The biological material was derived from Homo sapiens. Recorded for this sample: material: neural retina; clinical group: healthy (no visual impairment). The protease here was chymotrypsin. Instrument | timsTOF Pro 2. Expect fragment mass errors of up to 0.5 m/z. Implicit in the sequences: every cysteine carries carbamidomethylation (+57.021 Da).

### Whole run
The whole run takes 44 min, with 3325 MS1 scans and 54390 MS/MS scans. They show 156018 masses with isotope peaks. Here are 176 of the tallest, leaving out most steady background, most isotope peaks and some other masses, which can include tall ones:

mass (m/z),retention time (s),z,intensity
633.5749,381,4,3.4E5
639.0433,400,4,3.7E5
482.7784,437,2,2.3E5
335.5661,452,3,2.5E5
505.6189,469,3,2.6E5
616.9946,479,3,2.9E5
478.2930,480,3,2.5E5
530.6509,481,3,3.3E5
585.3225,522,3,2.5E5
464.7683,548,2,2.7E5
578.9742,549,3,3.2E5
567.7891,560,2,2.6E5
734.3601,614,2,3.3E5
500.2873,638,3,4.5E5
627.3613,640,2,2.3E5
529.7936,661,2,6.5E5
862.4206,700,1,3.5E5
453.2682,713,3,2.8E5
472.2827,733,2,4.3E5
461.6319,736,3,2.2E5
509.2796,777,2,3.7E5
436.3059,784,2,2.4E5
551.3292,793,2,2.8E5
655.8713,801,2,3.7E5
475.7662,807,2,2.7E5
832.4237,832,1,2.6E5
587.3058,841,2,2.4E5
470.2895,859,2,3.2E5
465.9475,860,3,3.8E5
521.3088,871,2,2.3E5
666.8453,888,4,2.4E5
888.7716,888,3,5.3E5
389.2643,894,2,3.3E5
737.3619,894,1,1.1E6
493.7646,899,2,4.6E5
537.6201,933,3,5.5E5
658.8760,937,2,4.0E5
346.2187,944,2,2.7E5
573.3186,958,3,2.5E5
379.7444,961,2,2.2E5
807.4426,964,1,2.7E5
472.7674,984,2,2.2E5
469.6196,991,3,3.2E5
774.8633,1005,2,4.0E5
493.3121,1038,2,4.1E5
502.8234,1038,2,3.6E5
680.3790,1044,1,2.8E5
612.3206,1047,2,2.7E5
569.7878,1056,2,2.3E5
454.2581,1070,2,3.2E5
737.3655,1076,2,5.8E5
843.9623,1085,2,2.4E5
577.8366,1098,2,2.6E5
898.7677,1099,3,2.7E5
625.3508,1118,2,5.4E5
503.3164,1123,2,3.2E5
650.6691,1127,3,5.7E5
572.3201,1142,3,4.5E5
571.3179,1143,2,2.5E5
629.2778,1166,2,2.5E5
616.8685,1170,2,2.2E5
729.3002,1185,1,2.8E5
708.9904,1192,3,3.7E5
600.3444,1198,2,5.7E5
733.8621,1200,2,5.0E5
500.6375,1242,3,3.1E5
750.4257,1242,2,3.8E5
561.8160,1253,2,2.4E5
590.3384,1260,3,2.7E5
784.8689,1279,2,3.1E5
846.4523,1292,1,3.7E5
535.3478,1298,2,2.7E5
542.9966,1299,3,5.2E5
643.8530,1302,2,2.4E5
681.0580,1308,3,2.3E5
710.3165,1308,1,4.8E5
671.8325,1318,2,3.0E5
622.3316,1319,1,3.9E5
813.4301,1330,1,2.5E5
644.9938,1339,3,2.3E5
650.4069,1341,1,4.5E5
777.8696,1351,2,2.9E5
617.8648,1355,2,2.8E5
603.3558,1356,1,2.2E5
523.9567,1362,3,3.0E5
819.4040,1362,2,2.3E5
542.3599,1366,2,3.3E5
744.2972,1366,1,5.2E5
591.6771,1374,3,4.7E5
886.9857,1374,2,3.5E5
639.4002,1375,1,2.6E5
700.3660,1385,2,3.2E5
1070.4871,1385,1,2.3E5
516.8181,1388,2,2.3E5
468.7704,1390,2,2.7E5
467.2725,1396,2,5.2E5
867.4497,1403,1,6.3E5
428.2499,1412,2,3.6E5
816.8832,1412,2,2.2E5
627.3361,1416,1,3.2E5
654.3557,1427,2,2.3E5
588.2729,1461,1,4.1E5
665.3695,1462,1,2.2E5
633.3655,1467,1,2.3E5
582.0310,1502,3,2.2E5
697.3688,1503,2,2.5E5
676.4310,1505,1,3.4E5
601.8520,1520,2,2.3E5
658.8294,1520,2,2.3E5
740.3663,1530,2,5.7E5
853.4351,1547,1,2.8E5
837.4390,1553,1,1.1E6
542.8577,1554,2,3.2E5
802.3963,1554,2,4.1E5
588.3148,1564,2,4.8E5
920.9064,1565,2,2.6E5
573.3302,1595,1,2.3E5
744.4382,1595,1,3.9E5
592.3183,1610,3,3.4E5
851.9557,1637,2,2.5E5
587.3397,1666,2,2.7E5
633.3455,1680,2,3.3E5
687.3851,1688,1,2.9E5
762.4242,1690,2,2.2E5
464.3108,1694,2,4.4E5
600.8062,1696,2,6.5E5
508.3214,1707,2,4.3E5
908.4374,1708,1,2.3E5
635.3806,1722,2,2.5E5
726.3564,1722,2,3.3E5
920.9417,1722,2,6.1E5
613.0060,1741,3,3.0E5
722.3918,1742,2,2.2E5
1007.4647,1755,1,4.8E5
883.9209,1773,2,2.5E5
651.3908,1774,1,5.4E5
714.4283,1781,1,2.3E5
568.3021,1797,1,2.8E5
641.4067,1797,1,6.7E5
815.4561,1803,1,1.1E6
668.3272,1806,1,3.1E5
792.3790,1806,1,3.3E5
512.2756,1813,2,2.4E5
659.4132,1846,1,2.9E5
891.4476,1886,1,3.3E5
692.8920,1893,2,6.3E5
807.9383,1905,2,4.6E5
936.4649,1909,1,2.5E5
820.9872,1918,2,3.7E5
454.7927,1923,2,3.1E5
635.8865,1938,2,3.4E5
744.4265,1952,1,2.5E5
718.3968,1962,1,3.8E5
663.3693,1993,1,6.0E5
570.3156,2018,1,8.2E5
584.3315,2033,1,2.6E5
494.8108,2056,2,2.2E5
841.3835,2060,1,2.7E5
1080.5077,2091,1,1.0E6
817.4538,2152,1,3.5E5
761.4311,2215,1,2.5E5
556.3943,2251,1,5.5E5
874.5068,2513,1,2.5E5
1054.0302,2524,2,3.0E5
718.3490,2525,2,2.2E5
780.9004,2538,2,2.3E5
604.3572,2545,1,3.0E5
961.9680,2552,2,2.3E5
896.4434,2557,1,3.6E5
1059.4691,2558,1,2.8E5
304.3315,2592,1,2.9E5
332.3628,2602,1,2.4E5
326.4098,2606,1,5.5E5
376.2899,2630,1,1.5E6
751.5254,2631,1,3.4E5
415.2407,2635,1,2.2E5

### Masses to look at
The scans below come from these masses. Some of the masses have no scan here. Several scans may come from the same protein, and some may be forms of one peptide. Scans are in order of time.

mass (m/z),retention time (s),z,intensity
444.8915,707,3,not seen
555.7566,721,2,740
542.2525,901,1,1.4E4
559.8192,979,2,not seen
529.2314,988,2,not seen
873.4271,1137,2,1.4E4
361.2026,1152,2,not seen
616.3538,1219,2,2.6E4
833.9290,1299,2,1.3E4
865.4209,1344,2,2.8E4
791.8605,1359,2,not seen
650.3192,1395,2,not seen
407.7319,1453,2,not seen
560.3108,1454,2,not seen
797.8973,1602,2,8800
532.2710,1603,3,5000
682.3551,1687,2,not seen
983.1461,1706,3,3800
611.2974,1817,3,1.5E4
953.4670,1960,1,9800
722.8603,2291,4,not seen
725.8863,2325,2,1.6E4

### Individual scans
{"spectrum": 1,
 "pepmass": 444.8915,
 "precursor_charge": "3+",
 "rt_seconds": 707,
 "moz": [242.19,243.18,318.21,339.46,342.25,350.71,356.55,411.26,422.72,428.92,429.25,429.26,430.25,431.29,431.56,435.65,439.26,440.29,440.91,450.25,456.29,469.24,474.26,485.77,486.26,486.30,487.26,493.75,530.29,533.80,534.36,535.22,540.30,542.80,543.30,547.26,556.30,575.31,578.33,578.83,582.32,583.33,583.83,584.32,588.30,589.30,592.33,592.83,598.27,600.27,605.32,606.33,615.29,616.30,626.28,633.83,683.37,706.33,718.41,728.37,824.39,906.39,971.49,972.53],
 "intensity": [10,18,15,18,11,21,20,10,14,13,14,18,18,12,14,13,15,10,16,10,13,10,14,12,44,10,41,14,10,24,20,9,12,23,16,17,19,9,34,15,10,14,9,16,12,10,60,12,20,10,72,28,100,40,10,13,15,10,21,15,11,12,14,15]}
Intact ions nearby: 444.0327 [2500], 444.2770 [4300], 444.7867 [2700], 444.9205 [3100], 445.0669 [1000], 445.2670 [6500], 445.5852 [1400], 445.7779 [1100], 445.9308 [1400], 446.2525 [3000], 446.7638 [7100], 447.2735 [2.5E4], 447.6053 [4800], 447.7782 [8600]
Candidates:
#1 KNQDEINKNVM (confident, 99%)
Source protein: Protein TFG (TFG, Q92734)
Peaks accounted for:
  243.18 b_2
  469.24 b_4-NH3
  474.26 y_4-NH3
  485.77 b_8²⁺
  486.26 b_4
  542.80 b_9²⁺
  592.33 b_10²⁺
  605.32 y_5
  606.33 y_5 iso1
  615.29 b_5
  616.30 b_5 iso1
  718.41 y_6
  728.37 b_6
  824.39 b_7-H2O

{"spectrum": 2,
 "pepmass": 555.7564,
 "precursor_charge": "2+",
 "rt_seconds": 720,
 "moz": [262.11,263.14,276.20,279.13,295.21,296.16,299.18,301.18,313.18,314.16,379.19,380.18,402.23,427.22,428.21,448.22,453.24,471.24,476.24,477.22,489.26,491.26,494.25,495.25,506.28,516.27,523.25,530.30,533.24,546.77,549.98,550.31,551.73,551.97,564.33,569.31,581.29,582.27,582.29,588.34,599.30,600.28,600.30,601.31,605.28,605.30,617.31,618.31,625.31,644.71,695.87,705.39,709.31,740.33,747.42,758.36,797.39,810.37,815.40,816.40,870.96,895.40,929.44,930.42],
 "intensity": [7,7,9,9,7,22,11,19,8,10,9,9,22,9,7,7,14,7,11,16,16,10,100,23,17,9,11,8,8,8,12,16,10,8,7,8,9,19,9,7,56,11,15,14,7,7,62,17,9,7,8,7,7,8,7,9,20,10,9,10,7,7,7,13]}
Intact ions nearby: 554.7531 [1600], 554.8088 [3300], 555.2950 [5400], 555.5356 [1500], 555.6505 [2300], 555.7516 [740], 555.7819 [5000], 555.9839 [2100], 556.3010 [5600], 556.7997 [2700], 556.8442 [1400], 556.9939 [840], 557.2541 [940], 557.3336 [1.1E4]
Candidates:
#1 TAQTSQPTNY (confident, 99%)
Source protein: Protein TFG (TFG, Q92734)
Peaks accounted for:
  279.13 y_2-NH3
  296.16 y_2
  301.18 b_3
  379.19 y_3-H2O
  380.18 y_3-NH3
  402.23 b_4
  471.24 b_5-H2O
  476.24 y_4-H2O
  477.22 y_4-NH3
  489.26 b_5
  494.25 y_4
  495.25 y_4 iso1
  546.77 p-H2O²⁺
  599.30 b_6-H2O
  605.28 y_5-NH3
  617.31 b_6
  618.31 b_6 iso1
  709.31 y_6
  797.39 b_8-H2O
  810.37 y_7
  815.40 b_8
  929.44 b_9

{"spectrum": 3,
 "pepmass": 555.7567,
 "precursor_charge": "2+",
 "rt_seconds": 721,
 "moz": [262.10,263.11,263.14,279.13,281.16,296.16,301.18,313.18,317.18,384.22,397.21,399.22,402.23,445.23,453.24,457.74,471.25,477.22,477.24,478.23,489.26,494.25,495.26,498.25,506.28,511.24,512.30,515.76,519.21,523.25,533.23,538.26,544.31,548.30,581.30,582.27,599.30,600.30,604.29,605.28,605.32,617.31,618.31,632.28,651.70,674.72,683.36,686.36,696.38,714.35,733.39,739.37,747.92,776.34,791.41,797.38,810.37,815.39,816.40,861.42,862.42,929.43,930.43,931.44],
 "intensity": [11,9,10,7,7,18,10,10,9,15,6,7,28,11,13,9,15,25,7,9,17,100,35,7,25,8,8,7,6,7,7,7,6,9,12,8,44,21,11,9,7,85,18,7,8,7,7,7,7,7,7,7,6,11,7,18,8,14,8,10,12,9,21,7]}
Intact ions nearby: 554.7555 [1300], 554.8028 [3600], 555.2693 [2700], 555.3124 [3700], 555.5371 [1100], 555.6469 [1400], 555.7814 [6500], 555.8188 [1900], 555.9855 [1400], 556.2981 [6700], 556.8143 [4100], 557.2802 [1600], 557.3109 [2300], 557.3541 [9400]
The same precursor as scan 2 and at about the same time. Shared peaks include scan 2's b_4, b_5, b_6, b_8, b_9, y_2, y_4 and y_7.
Candidates:
#1 TAQTSQPTNY (confident, 99%)
Source protein: Protein TFG (TFG, Q92734)
Peaks accounted for:
  279.13 y_2-NH3
  296.16 y_2
  301.18 b_3
  384.22 b_4-H2O
  397.21 y_3
  402.23 b_4
  471.25 b_5-H2O
  477.22 y_4-NH3
  489.26 b_5
  494.25 y_4
  495.26 y_4 iso1
  599.30 b_6-H2O
  604.29 y_5-H2O
  617.31 b_6
  618.31 b_6 iso1
  686.36 a_7
  696.38 b_7-H2O
  714.35 b_7
  797.38 b_8-H2O
  810.37 y_7
  815.39 b_8
  816.40 b_8 iso1
  929.43 b_9

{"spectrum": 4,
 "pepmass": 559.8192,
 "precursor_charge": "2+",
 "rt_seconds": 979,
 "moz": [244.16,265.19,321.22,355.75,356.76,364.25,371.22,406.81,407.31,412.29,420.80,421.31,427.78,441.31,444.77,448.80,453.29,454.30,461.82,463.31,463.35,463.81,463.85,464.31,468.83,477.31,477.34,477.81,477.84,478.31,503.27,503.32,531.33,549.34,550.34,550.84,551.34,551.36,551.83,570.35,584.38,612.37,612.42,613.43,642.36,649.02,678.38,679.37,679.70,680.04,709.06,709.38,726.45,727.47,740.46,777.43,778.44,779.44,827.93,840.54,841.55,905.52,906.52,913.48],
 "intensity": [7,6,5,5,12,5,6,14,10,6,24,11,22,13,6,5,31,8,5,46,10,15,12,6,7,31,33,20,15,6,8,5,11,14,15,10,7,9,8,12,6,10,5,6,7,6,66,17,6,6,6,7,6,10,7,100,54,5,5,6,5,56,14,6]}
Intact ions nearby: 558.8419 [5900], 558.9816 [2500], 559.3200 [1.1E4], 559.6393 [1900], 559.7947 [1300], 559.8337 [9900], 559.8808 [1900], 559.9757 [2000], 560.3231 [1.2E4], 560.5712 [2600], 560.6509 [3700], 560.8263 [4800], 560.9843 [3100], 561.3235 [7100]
Candidates:
#1 GGVKVERQVF (confident, 99%)
Source protein: Cathepsin D (CTSD, P07339)
Peaks accounted for:
  265.19 y_2
  427.78 b_8²⁺
  441.31 b_5
  453.29 y_7²⁺
  477.34 b_9²⁺
  531.33 y_4-H2O or y_9²⁺
  549.34 y_4
  550.84 p-H2O²⁺
  570.35 b_6
  678.38 y_5
  679.37 y_5 iso1
  709.38 b_7-NH3
  726.45 b_7
  777.43 y_6
  778.44 y_6 iso1
  905.52 y_7
  906.52 y_7 iso1

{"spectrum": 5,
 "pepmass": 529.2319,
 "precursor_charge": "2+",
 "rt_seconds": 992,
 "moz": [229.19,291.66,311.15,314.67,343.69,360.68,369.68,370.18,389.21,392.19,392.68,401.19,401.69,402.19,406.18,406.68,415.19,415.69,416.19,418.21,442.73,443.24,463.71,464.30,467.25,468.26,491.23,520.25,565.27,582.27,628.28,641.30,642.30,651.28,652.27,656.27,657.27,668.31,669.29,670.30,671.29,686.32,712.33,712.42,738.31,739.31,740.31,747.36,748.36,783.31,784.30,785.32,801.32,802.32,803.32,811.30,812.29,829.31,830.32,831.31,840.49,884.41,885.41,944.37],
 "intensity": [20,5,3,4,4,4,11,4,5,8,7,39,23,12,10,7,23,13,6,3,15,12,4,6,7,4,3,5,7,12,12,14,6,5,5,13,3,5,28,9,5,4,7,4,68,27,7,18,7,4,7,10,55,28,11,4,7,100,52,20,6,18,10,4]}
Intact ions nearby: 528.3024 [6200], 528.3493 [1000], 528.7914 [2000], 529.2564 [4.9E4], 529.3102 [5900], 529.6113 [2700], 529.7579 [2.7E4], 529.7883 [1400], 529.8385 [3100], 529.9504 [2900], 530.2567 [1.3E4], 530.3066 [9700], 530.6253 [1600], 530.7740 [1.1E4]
Candidates:
#1 (ac)-MHRDSCPL (confident, 98%)
Source protein: Serine/arginine-rich splicing factor 3 (SRSF3, P84103)
Peaks accounted for:
  229.19 y_2
  311.15 b_2
  389.21 y_3
  415.19 b_6²⁺
  442.73 y_7²⁺
  467.25 b_3
  520.25 p-H2O²⁺
  565.27 b_4-NH3
  582.27 b_4
  641.30 a_5
  651.28 b_5-H2O
  669.29 b_5
  670.30 b_5 iso1
  747.36 y_6
  748.36 y_6 iso1
  801.32 a_6
  811.30 b_6-H2O
  812.29 b_6-NH3
  829.31 b_6
  830.32 b_6 iso1
  884.41 y_7
  885.41 y_7 iso1

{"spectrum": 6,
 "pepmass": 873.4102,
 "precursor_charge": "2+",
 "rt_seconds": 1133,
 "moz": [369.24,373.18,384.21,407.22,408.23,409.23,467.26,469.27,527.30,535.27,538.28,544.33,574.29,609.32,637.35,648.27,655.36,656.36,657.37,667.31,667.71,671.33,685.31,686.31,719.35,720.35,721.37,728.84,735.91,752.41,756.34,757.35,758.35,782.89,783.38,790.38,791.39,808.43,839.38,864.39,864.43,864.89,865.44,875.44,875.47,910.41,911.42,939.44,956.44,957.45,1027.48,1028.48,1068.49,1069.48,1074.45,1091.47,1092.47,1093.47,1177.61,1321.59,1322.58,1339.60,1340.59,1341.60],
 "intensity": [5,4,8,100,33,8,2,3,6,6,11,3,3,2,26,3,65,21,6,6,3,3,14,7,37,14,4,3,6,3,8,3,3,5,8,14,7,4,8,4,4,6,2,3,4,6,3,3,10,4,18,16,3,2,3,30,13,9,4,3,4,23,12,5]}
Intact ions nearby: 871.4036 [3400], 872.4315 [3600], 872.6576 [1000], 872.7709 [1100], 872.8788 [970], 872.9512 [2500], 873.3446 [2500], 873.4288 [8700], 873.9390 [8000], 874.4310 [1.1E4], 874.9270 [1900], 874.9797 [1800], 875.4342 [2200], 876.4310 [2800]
Candidates:
#1 TVAPASQPGM(ox)APSQPGAY (fairly confident, 90%)
Source protein: Protein TFG (TFG, Q92734)
Peaks accounted for:
  369.24 b_4
  407.22 y_4
  408.23 y_4 iso1
  527.30 b_6
  535.27 y_5
  637.35 b_7-H2O
  655.36 b_7
  656.36 b_7 iso1
  719.35 y_7
  720.35 y_7 iso1
  752.41 b_8
  790.38 y_8
  864.43 p-H2O²⁺
  939.44 b_10-NH3
  956.44 b_10
  957.45 b_10 iso1
  1027.48 b_11
  1074.45 y_11-NH3
  1091.47 y_11
  1092.47 y_11 iso1
  1321.59 b_14-H2O
  1322.58 b_14-NH3
  1339.60 b_14
  1340.59 b_14 iso1

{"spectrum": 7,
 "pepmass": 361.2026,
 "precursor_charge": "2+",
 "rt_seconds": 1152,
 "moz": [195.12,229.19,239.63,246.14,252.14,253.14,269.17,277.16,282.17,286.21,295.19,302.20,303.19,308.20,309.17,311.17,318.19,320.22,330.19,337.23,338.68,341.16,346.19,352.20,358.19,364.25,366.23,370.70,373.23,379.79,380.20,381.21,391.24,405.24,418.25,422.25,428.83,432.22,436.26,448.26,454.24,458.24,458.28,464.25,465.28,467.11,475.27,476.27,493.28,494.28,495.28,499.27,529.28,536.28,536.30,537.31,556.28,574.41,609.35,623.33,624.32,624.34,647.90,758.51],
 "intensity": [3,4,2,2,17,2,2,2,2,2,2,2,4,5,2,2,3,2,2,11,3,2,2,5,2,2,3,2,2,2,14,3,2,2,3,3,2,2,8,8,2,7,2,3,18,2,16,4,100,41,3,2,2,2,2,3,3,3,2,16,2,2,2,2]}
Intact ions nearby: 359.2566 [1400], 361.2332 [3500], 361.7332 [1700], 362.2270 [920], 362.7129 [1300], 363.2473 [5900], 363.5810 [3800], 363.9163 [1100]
Candidates:
#1 HGIQGPI (leaning, 80%)
Peaks accounted for:
  195.12 b_2
  229.19 y_2
  286.21 y_3
  308.20 b_3
  418.25 b_4-H2O
  436.26 b_4
  465.28 a_5
  475.27 b_5-H2O
  493.28 b_5
  494.28 b_5 iso1

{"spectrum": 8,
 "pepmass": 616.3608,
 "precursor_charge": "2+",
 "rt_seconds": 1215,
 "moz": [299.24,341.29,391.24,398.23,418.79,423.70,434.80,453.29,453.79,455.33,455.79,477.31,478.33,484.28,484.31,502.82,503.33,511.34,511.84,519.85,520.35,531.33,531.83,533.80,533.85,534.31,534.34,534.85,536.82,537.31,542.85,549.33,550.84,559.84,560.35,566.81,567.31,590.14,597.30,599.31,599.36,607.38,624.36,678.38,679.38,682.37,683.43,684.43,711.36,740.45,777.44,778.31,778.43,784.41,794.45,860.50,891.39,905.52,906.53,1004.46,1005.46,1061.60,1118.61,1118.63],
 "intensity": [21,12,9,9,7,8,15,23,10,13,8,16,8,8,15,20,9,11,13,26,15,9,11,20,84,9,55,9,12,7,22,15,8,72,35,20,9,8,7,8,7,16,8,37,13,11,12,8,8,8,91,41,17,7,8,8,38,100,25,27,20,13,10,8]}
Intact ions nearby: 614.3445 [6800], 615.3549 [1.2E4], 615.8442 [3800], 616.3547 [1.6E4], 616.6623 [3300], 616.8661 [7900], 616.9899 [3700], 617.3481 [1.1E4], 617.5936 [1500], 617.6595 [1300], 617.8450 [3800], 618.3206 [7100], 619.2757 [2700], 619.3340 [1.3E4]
Compared with scan 4, this peptide measures about 113.08 Da heavier. The peaks in common include scan 4's y_4, y_5, y_6, y_7 and y_7²⁺. Shifted by that mass, divided by the ion's charge: that scan's b_6 to 683.43 (b_7 here), b_8²⁺ to 484.28 (b_9²⁺ here), b_9²⁺ to 533.85 (b_10²⁺ here).
Candidates:
#1 LGGVKVERQVF (confident, 99%)
Source protein: Cathepsin D (CTSD, P07339)
Peaks accounted for:
  299.24 a_4
  453.29 y_7²⁺
  455.33 b_5
  484.28 b_9²⁺
  502.82 y_8²⁺
  531.33 y_4-H2O or y_9²⁺
  533.85 b_10²⁺
  537.31 b_6-NH3
  549.33 y_4
  550.84 y_10-H2O²⁺
  559.84 y_10²⁺
  607.38 p-H2O²⁺
  678.38 y_5
  679.38 y_5 iso1
  683.43 b_7
  777.44 y_6
  778.31 y_6 iso1
  905.52 y_7
  906.53 y_7 iso1
  1004.46 y_8
  1005.46 y_8 iso1
  1061.60 y_9
  1118.61 y_10

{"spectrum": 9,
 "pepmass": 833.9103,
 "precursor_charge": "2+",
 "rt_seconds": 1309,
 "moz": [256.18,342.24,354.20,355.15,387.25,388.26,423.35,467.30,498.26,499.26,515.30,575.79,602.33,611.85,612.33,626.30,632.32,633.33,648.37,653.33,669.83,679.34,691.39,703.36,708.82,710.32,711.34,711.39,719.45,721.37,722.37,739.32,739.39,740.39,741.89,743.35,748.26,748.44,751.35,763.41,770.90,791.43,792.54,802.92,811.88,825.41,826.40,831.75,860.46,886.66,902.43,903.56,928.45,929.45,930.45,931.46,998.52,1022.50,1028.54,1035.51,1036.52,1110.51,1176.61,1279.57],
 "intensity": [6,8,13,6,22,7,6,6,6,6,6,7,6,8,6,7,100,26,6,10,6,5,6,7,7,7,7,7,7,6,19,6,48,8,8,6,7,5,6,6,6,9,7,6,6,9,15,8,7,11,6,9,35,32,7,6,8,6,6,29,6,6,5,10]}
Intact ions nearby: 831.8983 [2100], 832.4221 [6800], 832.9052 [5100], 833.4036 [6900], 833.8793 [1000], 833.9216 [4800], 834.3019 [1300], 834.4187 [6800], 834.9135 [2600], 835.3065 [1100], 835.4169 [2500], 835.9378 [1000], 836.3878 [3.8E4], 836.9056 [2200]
Candidates:
#1 SGQPQQLPAQPPQQY (fairly confident, 90%)
Source protein: Protein TFG (TFG, Q92734)
Peaks accounted for:
  256.18 b_3-NH3
  342.24 a_4
  498.26 b_5
  626.30 b_6
  632.32 y_5
  633.33 y_5 iso1
  711.39 a_7
  721.37 b_7-H2O
  722.37 b_7-NH3
  739.39 b_7
  740.39 b_7 iso1
  743.35 y_6-NH3
  928.45 y_8
  1035.51 b_10
  1036.52 b_10 iso1
  1279.57 y_11-H2O

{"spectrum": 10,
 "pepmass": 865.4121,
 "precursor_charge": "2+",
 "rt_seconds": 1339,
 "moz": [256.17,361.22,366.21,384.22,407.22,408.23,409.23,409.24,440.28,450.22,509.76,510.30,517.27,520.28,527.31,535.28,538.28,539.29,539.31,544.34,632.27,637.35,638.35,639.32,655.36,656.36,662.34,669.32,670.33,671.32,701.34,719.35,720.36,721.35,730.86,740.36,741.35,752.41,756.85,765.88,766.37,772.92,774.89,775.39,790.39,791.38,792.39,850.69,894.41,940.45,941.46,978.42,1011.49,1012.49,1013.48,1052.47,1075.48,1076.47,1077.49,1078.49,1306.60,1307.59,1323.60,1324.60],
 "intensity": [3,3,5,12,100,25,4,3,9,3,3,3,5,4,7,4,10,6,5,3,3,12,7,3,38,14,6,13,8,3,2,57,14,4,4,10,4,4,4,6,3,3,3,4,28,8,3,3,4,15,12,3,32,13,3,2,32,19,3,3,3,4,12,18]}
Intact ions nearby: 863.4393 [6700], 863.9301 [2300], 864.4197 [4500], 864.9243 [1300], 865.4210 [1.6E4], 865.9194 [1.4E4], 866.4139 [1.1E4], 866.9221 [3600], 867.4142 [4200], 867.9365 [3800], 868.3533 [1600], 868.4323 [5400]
Relative to scan 6, this peptide measures about 16.00 Da lighter. The peaks in common include scan 6's b_6, b_7, b_8, y_4, y_5, y_7 and y_8. Moved by the same mass: that scan's b_10 to 940.45, b_11 to 1011.49, b_14 to 1323.60, y_11 to 1075.48.
Candidates:
#1 TVAPASQPGMAPSQPGAY (fairly confident, 90%)
Source protein: Protein TFG (TFG, Q92734)
Peaks accounted for:
  407.22 y_4
  408.23 y_4 iso1
  440.28 b_5
  510.30 b_6-NH3
  517.27 y_5-H2O
  527.31 b_6
  535.28 y_5
  637.35 b_7-H2O
  655.36 b_7
  656.36 b_7 iso1
  701.34 y_7-H2O
  719.35 y_7
  720.36 y_7 iso1
  752.41 b_8
  790.39 y_8
  940.45 b_10
  978.42 y_10
  1011.49 b_11
  1012.49 b_11 iso1
  1075.48 y_11
  1076.47 y_11 iso1
  1306.60 b_14-NH3
  1323.60 b_14

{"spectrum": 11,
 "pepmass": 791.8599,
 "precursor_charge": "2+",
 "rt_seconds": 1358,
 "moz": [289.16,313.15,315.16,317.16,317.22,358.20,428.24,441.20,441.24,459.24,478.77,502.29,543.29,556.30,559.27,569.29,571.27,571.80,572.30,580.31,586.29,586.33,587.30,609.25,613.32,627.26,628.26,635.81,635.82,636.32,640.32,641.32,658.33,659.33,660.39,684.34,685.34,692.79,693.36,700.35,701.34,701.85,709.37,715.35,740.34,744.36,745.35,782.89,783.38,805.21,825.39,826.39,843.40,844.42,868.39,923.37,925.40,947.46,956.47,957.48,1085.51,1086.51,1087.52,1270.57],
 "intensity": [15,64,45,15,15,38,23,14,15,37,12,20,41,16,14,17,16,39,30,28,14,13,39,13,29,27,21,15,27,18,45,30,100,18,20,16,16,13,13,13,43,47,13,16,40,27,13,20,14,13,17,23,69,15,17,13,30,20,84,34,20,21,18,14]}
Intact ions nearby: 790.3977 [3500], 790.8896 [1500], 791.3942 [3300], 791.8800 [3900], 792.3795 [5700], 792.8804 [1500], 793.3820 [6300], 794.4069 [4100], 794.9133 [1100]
Candidates:
#1 TGAQTQAGQIEGQMY (confident, 99%)
Source protein: Protein TFG (TFG, Q92734)
Peaks accounted for:
  313.15 y_2
  358.20 b_4
  441.20 y_3 or b_5-H2O
  459.24 b_5
  559.27 a_6
  569.29 b_6-H2O
  587.30 b_6
  609.25 y_5-H2O
  627.26 y_5
  640.32 b_7-H2O
  658.33 b_7
  659.33 b_7 iso1
  715.35 b_8
  740.34 y_6
  782.89 p-H2O²⁺
  825.39 b_9-H2O
  826.39 b_9-NH3
  843.40 b_9
  844.42 b_9 iso1
  868.39 y_7
  925.40 y_8
  956.47 b_10
  957.48 b_10 iso1
  1085.51 b_11
  1270.57 b_13

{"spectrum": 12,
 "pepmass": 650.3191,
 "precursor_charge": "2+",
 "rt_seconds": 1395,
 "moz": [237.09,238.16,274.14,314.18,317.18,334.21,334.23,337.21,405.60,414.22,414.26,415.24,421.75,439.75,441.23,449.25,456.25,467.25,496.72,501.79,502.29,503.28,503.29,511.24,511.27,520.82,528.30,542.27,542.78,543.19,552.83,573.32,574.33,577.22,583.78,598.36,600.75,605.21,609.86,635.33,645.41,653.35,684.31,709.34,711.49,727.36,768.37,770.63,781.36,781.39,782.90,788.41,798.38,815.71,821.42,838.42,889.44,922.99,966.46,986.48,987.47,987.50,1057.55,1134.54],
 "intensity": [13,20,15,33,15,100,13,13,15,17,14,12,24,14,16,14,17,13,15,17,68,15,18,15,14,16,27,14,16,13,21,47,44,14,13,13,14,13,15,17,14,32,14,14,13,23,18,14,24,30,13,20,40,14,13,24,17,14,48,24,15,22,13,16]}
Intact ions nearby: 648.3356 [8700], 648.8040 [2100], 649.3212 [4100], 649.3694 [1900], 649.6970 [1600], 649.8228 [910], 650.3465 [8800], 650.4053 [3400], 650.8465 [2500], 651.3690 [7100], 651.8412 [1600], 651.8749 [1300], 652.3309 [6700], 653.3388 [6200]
Candidates:
#1 GQQPTSQAPAPAF (confident, 99%)
Source protein: Protein TFG (TFG, Q92734)
Peaks accounted for:
  237.09 y_2
  314.18 b_3
  334.21 y_3
  502.29 y_5
  503.28 y_5 iso1
  573.32 y_6
  684.31 y_7-NH3
  709.34 b_7-H2O
  727.36 b_7
  781.39 b_8-NH3
  788.41 y_8
  798.38 b_8
  889.44 y_9
  966.46 b_10
  986.48 y_10
  987.47 y_10 iso1
  1134.54 b_12

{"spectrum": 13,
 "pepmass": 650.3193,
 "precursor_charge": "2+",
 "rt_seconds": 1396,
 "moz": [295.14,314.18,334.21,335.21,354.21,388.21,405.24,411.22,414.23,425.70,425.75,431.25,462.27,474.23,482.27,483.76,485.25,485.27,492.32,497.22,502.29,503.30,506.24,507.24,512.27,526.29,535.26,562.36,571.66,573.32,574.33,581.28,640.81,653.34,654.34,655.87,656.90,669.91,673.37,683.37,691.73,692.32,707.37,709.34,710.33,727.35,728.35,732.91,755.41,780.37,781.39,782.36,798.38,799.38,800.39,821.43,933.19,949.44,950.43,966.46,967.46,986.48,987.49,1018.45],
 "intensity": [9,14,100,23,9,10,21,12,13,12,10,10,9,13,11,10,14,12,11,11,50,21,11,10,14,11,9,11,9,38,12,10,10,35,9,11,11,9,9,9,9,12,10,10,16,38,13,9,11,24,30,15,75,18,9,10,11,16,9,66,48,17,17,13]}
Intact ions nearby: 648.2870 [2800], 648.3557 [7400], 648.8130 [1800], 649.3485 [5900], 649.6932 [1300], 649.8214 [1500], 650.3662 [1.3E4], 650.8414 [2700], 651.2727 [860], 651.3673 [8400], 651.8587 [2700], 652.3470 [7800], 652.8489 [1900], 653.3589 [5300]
Same precursor as scan 12 and at about the same time. Recurring here: scan 12's b_3, b_7, b_8, b_10, y_3, y_5, y_6 and y_10.
Candidates:
#1 GQQPTSQAPAPAF (confident, 99%)
Source protein: Protein TFG (TFG, Q92734)
Peaks accounted for:
  314.18 b_3
  334.21 y_3
  405.24 y_4
  411.22 b_4
  502.29 y_5
  503.30 y_5 iso1
  512.27 b_5
  573.32 y_6
  574.33 y_6 iso1
  581.28 b_6-H2O
  709.34 b_7-H2O
  710.33 b_7-NH3
  727.35 b_7
  728.35 b_7 iso1
  780.37 b_8-H2O
  781.39 b_8-NH3
  782.36 b_8-NH3 iso1
  798.38 b_8
  799.38 b_8 iso1
  949.44 b_10-NH3
  950.43 b_10-NH3 iso1
  966.46 b_10
  967.46 b_10 iso1
  986.48 y_10

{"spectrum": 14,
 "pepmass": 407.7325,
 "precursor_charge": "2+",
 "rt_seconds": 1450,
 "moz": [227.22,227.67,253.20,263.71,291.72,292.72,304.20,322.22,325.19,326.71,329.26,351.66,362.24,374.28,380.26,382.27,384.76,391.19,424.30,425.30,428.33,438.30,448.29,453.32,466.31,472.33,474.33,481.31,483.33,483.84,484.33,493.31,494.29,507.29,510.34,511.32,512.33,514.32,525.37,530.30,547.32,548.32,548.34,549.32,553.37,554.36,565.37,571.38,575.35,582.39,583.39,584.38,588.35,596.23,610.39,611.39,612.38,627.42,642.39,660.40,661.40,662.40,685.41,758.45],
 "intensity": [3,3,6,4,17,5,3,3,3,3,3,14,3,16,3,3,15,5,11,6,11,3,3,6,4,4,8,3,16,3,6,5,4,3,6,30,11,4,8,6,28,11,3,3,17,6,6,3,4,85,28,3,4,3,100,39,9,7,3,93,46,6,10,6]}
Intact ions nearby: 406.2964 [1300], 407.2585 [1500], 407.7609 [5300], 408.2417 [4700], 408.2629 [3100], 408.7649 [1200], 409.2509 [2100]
Candidates:
#1 GPLRSVW (confident, 99%)
Source protein: Serine/arginine-rich splicing factor 3 (SRSF3, P84103)
Peaks accounted for:
  304.20 y_2
  391.19 y_3
  424.30 b_4
  483.33 a_5
  493.31 b_5-H2O
  511.32 b_5
  512.33 b_5 iso1
  530.30 y_4-NH3
  547.32 y_4
  548.32 y_4 iso1
  610.39 b_6
  611.39 b_6 iso1
  642.39 y_5-H2O
  660.40 y_5
  661.40 y_5 iso1

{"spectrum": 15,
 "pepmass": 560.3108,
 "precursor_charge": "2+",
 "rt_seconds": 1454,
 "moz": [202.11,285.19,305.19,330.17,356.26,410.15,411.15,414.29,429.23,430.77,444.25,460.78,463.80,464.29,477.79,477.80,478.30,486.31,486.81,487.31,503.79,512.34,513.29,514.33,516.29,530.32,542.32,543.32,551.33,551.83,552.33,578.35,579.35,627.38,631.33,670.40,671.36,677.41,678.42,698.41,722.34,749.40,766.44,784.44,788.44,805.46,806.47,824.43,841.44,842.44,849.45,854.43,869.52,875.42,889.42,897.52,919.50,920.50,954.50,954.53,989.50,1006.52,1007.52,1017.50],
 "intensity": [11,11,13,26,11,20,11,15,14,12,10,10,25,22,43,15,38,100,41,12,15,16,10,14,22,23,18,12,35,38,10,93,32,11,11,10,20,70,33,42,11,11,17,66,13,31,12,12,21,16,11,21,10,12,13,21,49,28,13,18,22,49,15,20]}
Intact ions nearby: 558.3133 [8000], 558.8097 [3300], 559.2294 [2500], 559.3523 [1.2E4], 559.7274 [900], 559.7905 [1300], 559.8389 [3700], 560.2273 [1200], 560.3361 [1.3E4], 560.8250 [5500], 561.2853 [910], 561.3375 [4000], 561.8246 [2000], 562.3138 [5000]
Candidates: no peptide assigned

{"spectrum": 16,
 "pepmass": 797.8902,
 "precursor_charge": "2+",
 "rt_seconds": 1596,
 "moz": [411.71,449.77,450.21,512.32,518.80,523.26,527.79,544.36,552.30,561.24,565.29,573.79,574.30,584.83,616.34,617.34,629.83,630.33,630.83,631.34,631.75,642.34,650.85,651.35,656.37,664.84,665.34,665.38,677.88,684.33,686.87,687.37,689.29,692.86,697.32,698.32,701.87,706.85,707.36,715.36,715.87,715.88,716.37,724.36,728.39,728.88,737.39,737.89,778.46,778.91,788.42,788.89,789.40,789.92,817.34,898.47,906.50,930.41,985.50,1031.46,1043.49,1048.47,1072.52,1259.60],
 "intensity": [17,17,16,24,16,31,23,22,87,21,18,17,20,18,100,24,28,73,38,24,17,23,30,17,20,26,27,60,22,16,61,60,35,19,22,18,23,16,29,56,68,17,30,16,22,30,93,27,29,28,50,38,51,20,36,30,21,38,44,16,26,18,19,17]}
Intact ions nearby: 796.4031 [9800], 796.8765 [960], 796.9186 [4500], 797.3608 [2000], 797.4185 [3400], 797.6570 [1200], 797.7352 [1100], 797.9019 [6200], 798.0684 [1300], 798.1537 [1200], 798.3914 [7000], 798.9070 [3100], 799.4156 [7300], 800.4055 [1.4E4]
Candidates:
#1 SEDTQQQIIRETF (confident, 99%)
Source protein: AP-3 complex subunit sigma-1 (AP3S1, Q92572)
Peaks accounted for:
  552.30 y_4
  561.24 b_5
  665.38 y_5
  689.29 b_6
  715.36 b_12²⁺
  778.46 y_6
  788.42 p-H2O²⁺
  817.34 b_7
  906.50 y_7
  930.41 b_8
  1043.49 b_9

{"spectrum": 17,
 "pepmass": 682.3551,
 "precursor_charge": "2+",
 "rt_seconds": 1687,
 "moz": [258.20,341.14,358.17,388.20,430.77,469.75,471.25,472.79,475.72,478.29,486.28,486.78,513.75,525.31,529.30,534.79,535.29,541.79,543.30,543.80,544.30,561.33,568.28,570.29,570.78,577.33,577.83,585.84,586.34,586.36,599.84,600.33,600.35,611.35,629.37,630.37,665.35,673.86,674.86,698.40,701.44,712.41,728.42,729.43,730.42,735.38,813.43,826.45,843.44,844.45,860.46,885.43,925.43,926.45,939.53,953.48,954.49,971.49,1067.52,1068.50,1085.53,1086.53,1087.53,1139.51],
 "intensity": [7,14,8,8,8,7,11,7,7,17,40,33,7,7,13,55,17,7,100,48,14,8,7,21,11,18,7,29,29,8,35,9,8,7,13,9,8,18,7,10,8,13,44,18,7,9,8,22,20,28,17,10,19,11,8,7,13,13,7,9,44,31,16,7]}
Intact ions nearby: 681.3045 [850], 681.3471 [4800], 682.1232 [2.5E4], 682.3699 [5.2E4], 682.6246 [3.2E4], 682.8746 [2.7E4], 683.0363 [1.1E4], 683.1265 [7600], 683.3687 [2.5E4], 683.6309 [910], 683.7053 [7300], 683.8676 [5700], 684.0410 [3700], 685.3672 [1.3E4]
Candidates:
#1 MQQKLVDQNIF (confident, 99%)
Source protein: Cathepsin D (CTSD, P07339)
Peaks accounted for:
  388.20 b_3
  486.28 b_8²⁺
  543.30 b_9²⁺
  599.84 b_10²⁺
  611.35 b_5-H2O
  629.37 b_5
  728.42 b_6
  729.43 b_6 iso1
  735.38 y_6
  826.45 b_7-NH3
  843.44 b_7
  953.48 b_8-H2O
  954.49 b_8-NH3
  971.49 b_8
  1067.52 b_9-H2O
  1068.50 b_9-NH3
  1085.53 b_9
  1086.53 b_9 iso1

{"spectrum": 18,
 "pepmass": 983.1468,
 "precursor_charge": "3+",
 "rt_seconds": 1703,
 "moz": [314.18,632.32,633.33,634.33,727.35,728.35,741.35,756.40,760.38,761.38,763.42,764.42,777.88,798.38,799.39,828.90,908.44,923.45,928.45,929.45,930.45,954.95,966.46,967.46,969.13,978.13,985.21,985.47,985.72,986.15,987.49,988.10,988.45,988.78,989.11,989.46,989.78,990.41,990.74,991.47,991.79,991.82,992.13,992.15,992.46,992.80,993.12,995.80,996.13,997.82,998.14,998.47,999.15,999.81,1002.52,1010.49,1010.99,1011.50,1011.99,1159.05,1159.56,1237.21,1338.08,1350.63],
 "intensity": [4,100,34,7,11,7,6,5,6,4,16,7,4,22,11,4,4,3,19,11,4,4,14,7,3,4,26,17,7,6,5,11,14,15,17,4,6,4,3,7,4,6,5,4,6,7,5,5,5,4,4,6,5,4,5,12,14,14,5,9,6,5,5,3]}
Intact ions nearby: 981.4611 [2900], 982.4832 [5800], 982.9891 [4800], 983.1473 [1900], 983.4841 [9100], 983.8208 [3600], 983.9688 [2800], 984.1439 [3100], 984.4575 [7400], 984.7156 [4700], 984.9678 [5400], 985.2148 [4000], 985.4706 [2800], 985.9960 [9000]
Against scan 13, the neutral mass is about 1647.79 Da heavier. The peaks in common include that scan's b_3, b_7, b_8 and b_10.
Candidates:
#1 GQQPTSQAPAPAFSGQPQQLPAQPPQQY (fairly confident, 90%)
Source protein: Protein TFG (TFG, Q92734)
Peaks accounted for:
  314.18 b_3
  632.32 y_5
  633.33 y_5 iso1
  727.35 b_7
  760.38 y_6
  798.38 b_8
  799.39 b_8 iso1
  928.45 y_8
  929.45 y_8 iso1
  966.46 b_10
  967.46 b_10 iso1
  1010.99 b_20²⁺
  1159.05 b_23²⁺
  1350.63 b_14-H2O

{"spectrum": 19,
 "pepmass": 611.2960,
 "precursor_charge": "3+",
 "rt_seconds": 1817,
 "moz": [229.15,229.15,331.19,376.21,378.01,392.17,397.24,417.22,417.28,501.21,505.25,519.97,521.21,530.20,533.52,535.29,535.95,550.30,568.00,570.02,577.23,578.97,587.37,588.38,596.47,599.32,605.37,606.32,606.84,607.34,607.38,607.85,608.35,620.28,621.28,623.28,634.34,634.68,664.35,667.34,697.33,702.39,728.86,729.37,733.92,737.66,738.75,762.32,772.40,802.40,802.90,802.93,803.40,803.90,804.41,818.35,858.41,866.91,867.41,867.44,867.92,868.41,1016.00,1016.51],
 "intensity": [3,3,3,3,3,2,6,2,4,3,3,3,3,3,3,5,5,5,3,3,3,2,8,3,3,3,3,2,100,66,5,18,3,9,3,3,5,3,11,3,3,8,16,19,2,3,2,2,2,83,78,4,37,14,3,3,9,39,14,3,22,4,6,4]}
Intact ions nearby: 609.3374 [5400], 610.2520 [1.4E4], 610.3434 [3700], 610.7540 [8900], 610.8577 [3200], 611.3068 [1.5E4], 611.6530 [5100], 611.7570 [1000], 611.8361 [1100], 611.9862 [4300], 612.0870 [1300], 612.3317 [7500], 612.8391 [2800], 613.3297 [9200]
Candidates:
#1 VEFEDPRDAADAVREL (confident, 99%)
Source protein: Serine/arginine-rich splicing factor 3 (SRSF3, P84103)
Peaks accounted for:
  229.15 b_2
  376.21 b_3
  417.28 y_3
  505.25 b_4
  587.37 y_5
  588.38 y_5 iso1
  606.84 y_11²⁺
  620.28 b_5
  621.28 b_5 iso1
  664.35 y_12²⁺
  702.39 y_6
  728.86 y_13²⁺
  802.40 y_14²⁺
  866.91 y_15²⁺

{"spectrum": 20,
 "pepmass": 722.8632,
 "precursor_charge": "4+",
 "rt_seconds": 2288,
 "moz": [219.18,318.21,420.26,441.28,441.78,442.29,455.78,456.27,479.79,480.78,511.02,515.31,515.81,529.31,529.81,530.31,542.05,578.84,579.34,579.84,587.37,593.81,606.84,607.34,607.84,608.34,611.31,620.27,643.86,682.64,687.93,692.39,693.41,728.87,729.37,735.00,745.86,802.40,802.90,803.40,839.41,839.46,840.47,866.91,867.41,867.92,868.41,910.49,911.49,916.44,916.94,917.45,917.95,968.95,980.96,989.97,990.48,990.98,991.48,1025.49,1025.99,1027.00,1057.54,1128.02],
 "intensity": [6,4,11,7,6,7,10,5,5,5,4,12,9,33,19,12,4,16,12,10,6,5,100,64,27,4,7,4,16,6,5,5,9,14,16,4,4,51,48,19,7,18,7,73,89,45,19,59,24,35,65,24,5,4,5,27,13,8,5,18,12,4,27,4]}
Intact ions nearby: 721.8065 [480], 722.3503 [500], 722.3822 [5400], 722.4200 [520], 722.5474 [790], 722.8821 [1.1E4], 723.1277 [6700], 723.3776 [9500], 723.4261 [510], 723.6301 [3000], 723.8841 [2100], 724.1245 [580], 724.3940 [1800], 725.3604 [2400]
Relative to scan 19, the neutral mass is about 1056.56 Da heavier. The peaks in common include scan 19's y_5, y_11²⁺, y_13²⁺, y_14²⁺ and y_15²⁺.
Candidates:
#1 VARNPPGFAFVEFEDPRDAADAVREL (confident, 99%)
Source protein: Serine/arginine-rich splicing factor 3 (SRSF3, P84103)
Peaks accounted for:
  318.21 b_6²⁺
  420.26 b_8²⁺
  441.28 b_4
  455.78 b_9²⁺
  529.31 b_10²⁺
  578.84 b_11²⁺
  587.37 y_5
  606.84 y_11²⁺
  692.39 b_7
  728.87 y_13²⁺
  802.40 y_14²⁺
  839.46 b_8
  840.47 b_8 iso1
  866.91 y_15²⁺
  910.49 b_9
  911.49 b_9 iso1
  916.94 y_16²⁺
  989.97 y_17²⁺
  1025.49 y_18²⁺
  1057.54 b_10

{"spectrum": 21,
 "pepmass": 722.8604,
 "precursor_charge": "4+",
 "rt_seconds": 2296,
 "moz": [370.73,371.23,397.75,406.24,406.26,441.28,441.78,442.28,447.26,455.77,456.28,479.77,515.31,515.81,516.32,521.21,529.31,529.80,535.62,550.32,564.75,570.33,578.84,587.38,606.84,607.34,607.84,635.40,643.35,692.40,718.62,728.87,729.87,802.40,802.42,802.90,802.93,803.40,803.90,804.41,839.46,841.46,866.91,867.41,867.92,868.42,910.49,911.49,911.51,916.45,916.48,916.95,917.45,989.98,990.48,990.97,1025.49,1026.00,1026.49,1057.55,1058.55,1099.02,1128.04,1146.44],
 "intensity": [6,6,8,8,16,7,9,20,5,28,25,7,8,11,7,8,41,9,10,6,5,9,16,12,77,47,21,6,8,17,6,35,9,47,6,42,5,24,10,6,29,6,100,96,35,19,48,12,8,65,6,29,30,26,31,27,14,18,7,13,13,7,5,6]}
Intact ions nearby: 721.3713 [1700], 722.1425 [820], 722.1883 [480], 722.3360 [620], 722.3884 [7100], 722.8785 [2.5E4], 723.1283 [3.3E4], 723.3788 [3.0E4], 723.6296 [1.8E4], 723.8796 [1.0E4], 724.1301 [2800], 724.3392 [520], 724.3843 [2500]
Same precursor as scan 20 and at about the same time. Shared peaks include scan 20's b_10²⁺, b_11²⁺, y_5, y_11²⁺, y_13²⁺, y_14²⁺, y_15²⁺ and y_16²⁺.
Candidates:
#1 VARNPPGFAFVEFEDPRDAADAVREL (confident, 99%)
Source protein: Serine/arginine-rich splicing factor 3 (SRSF3, P84103)
Peaks accounted for:
  441.28 b_4
  455.77 b_9²⁺
  521.21 b_5-NH3
  529.31 b_10²⁺
  535.62 y_14³⁺
  578.84 b_11²⁺
  587.38 y_5
  606.84 y_11²⁺
  635.40 b_6
  643.35 b_12²⁺
  692.40 b_7
  718.62 p-H2O⁴⁺
  728.87 y_13²⁺
  802.40 y_14²⁺
  839.46 b_8
  866.91 y_15²⁺
  910.49 b_9
  911.49 b_9 iso1
  916.45 y_16²⁺
  990.48 y_17²⁺
  1026.00 y_18²⁺
  1057.55 b_10
  1058.55 b_19²⁺
  1099.02 y_19²⁺

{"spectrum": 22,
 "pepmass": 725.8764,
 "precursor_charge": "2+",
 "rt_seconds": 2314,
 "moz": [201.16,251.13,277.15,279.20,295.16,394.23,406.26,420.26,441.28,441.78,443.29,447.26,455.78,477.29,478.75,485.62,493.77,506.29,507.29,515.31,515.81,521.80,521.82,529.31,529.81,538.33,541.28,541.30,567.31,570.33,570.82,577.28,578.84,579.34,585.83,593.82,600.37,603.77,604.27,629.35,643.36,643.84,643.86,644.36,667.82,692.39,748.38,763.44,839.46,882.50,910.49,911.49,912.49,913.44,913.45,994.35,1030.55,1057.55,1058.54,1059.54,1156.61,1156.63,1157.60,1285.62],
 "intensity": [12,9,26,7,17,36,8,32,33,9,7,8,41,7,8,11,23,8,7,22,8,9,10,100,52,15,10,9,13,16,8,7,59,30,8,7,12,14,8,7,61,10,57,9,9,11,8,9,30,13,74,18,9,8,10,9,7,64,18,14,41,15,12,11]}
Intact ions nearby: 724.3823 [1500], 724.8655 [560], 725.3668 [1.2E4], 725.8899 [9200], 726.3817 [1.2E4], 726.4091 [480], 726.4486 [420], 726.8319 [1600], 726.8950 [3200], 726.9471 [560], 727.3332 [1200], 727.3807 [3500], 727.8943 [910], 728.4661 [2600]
Against scan 21, this peptide measures about 1437.67 Da lighter. Recurring here: scan 21's b_7, b_8, b_9, b_9²⁺, b_10, b_10²⁺, b_11²⁺ and b_12²⁺.
Candidates:
#1 VARNPPGFAFVEF (confident, 99%)
Source protein: Serine/arginine-rich splicing factor 3 (SRSF3, P84103)
Peaks accounted for:
  277.15 y_2-H2O
  295.16 y_2
  394.23 y_3
  420.26 b_8²⁺
  441.28 b_4
  455.78 b_9²⁺
  529.31 b_10²⁺
  538.33 b_5
  541.28 y_4
  578.84 b_11²⁺
  643.36 b_12²⁺
  692.39 b_7
  839.46 b_8
  882.50 a_9
  910.49 b_9
  911.49 b_9 iso1
  913.45 y_8
  1057.55 b_10
  1058.54 b_10 iso1
  1156.61 b_11
  1285.62 b_12

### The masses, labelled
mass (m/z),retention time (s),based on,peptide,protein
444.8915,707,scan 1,KNQDEINKNVM,TFG
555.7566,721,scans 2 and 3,TAQTSQPTNY,TFG
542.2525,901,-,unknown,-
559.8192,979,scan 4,GGVKVERQVF,CTSD
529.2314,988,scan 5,(ac)-MHRDSCPL,SRSF3
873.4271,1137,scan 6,TVAPASQPGM(ox)APSQPGAY,TFG
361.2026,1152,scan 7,HGIQGPI (uncertain),-
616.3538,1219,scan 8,LGGVKVERQVF,CTSD
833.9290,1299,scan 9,SGQPQQLPAQPPQQY,TFG
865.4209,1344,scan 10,TVAPASQPGMAPSQPGAY,TFG
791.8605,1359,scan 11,TGAQTQAGQIEGQMY,TFG
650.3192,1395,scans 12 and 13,GQQPTSQAPAPAF,TFG
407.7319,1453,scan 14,GPLRSVW,SRSF3
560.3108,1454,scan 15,unknown,-
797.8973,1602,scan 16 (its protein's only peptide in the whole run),SEDTQQQIIRETF,AP3S1 (rests on one peptide)
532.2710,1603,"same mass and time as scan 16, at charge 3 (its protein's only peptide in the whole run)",SEDTQQQIIRETF,AP3S1 (rests on one peptide)
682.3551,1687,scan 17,MQQKLVDQNIF,CTSD
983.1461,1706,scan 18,GQQPTSQAPAPAFSGQPQQLPAQPPQQY,TFG
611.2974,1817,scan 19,VEFEDPRDAADAVREL,SRSF3
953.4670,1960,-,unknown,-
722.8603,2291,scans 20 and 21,VARNPPGFAFVEFEDPRDAADAVREL,SRSF3
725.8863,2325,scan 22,VARNPPGFAFVEF,SRSF3

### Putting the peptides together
- Scans 1, 2, 3, 6, 9, 10, 11, 12, 13 and 18: 7 peptides of Protein TFG (TFG, Q92734). These scans cover residues 172-182, 230-244, 292-319 and 330-357 of its 400 residues.
- Scans 4, 8 and 17: 3 peptides of Cathepsin D (CTSD, P07339). These scans cover residues 169-179 and 219-229 of its 412 residues.
- Scans 5, 14, 19, 20, 21 and 22: 5 peptides of Serine/arginine-rich splicing factor 3 (SRSF3, P84103). These scans cover residues 1-8 and 34-66 of its 164 residues.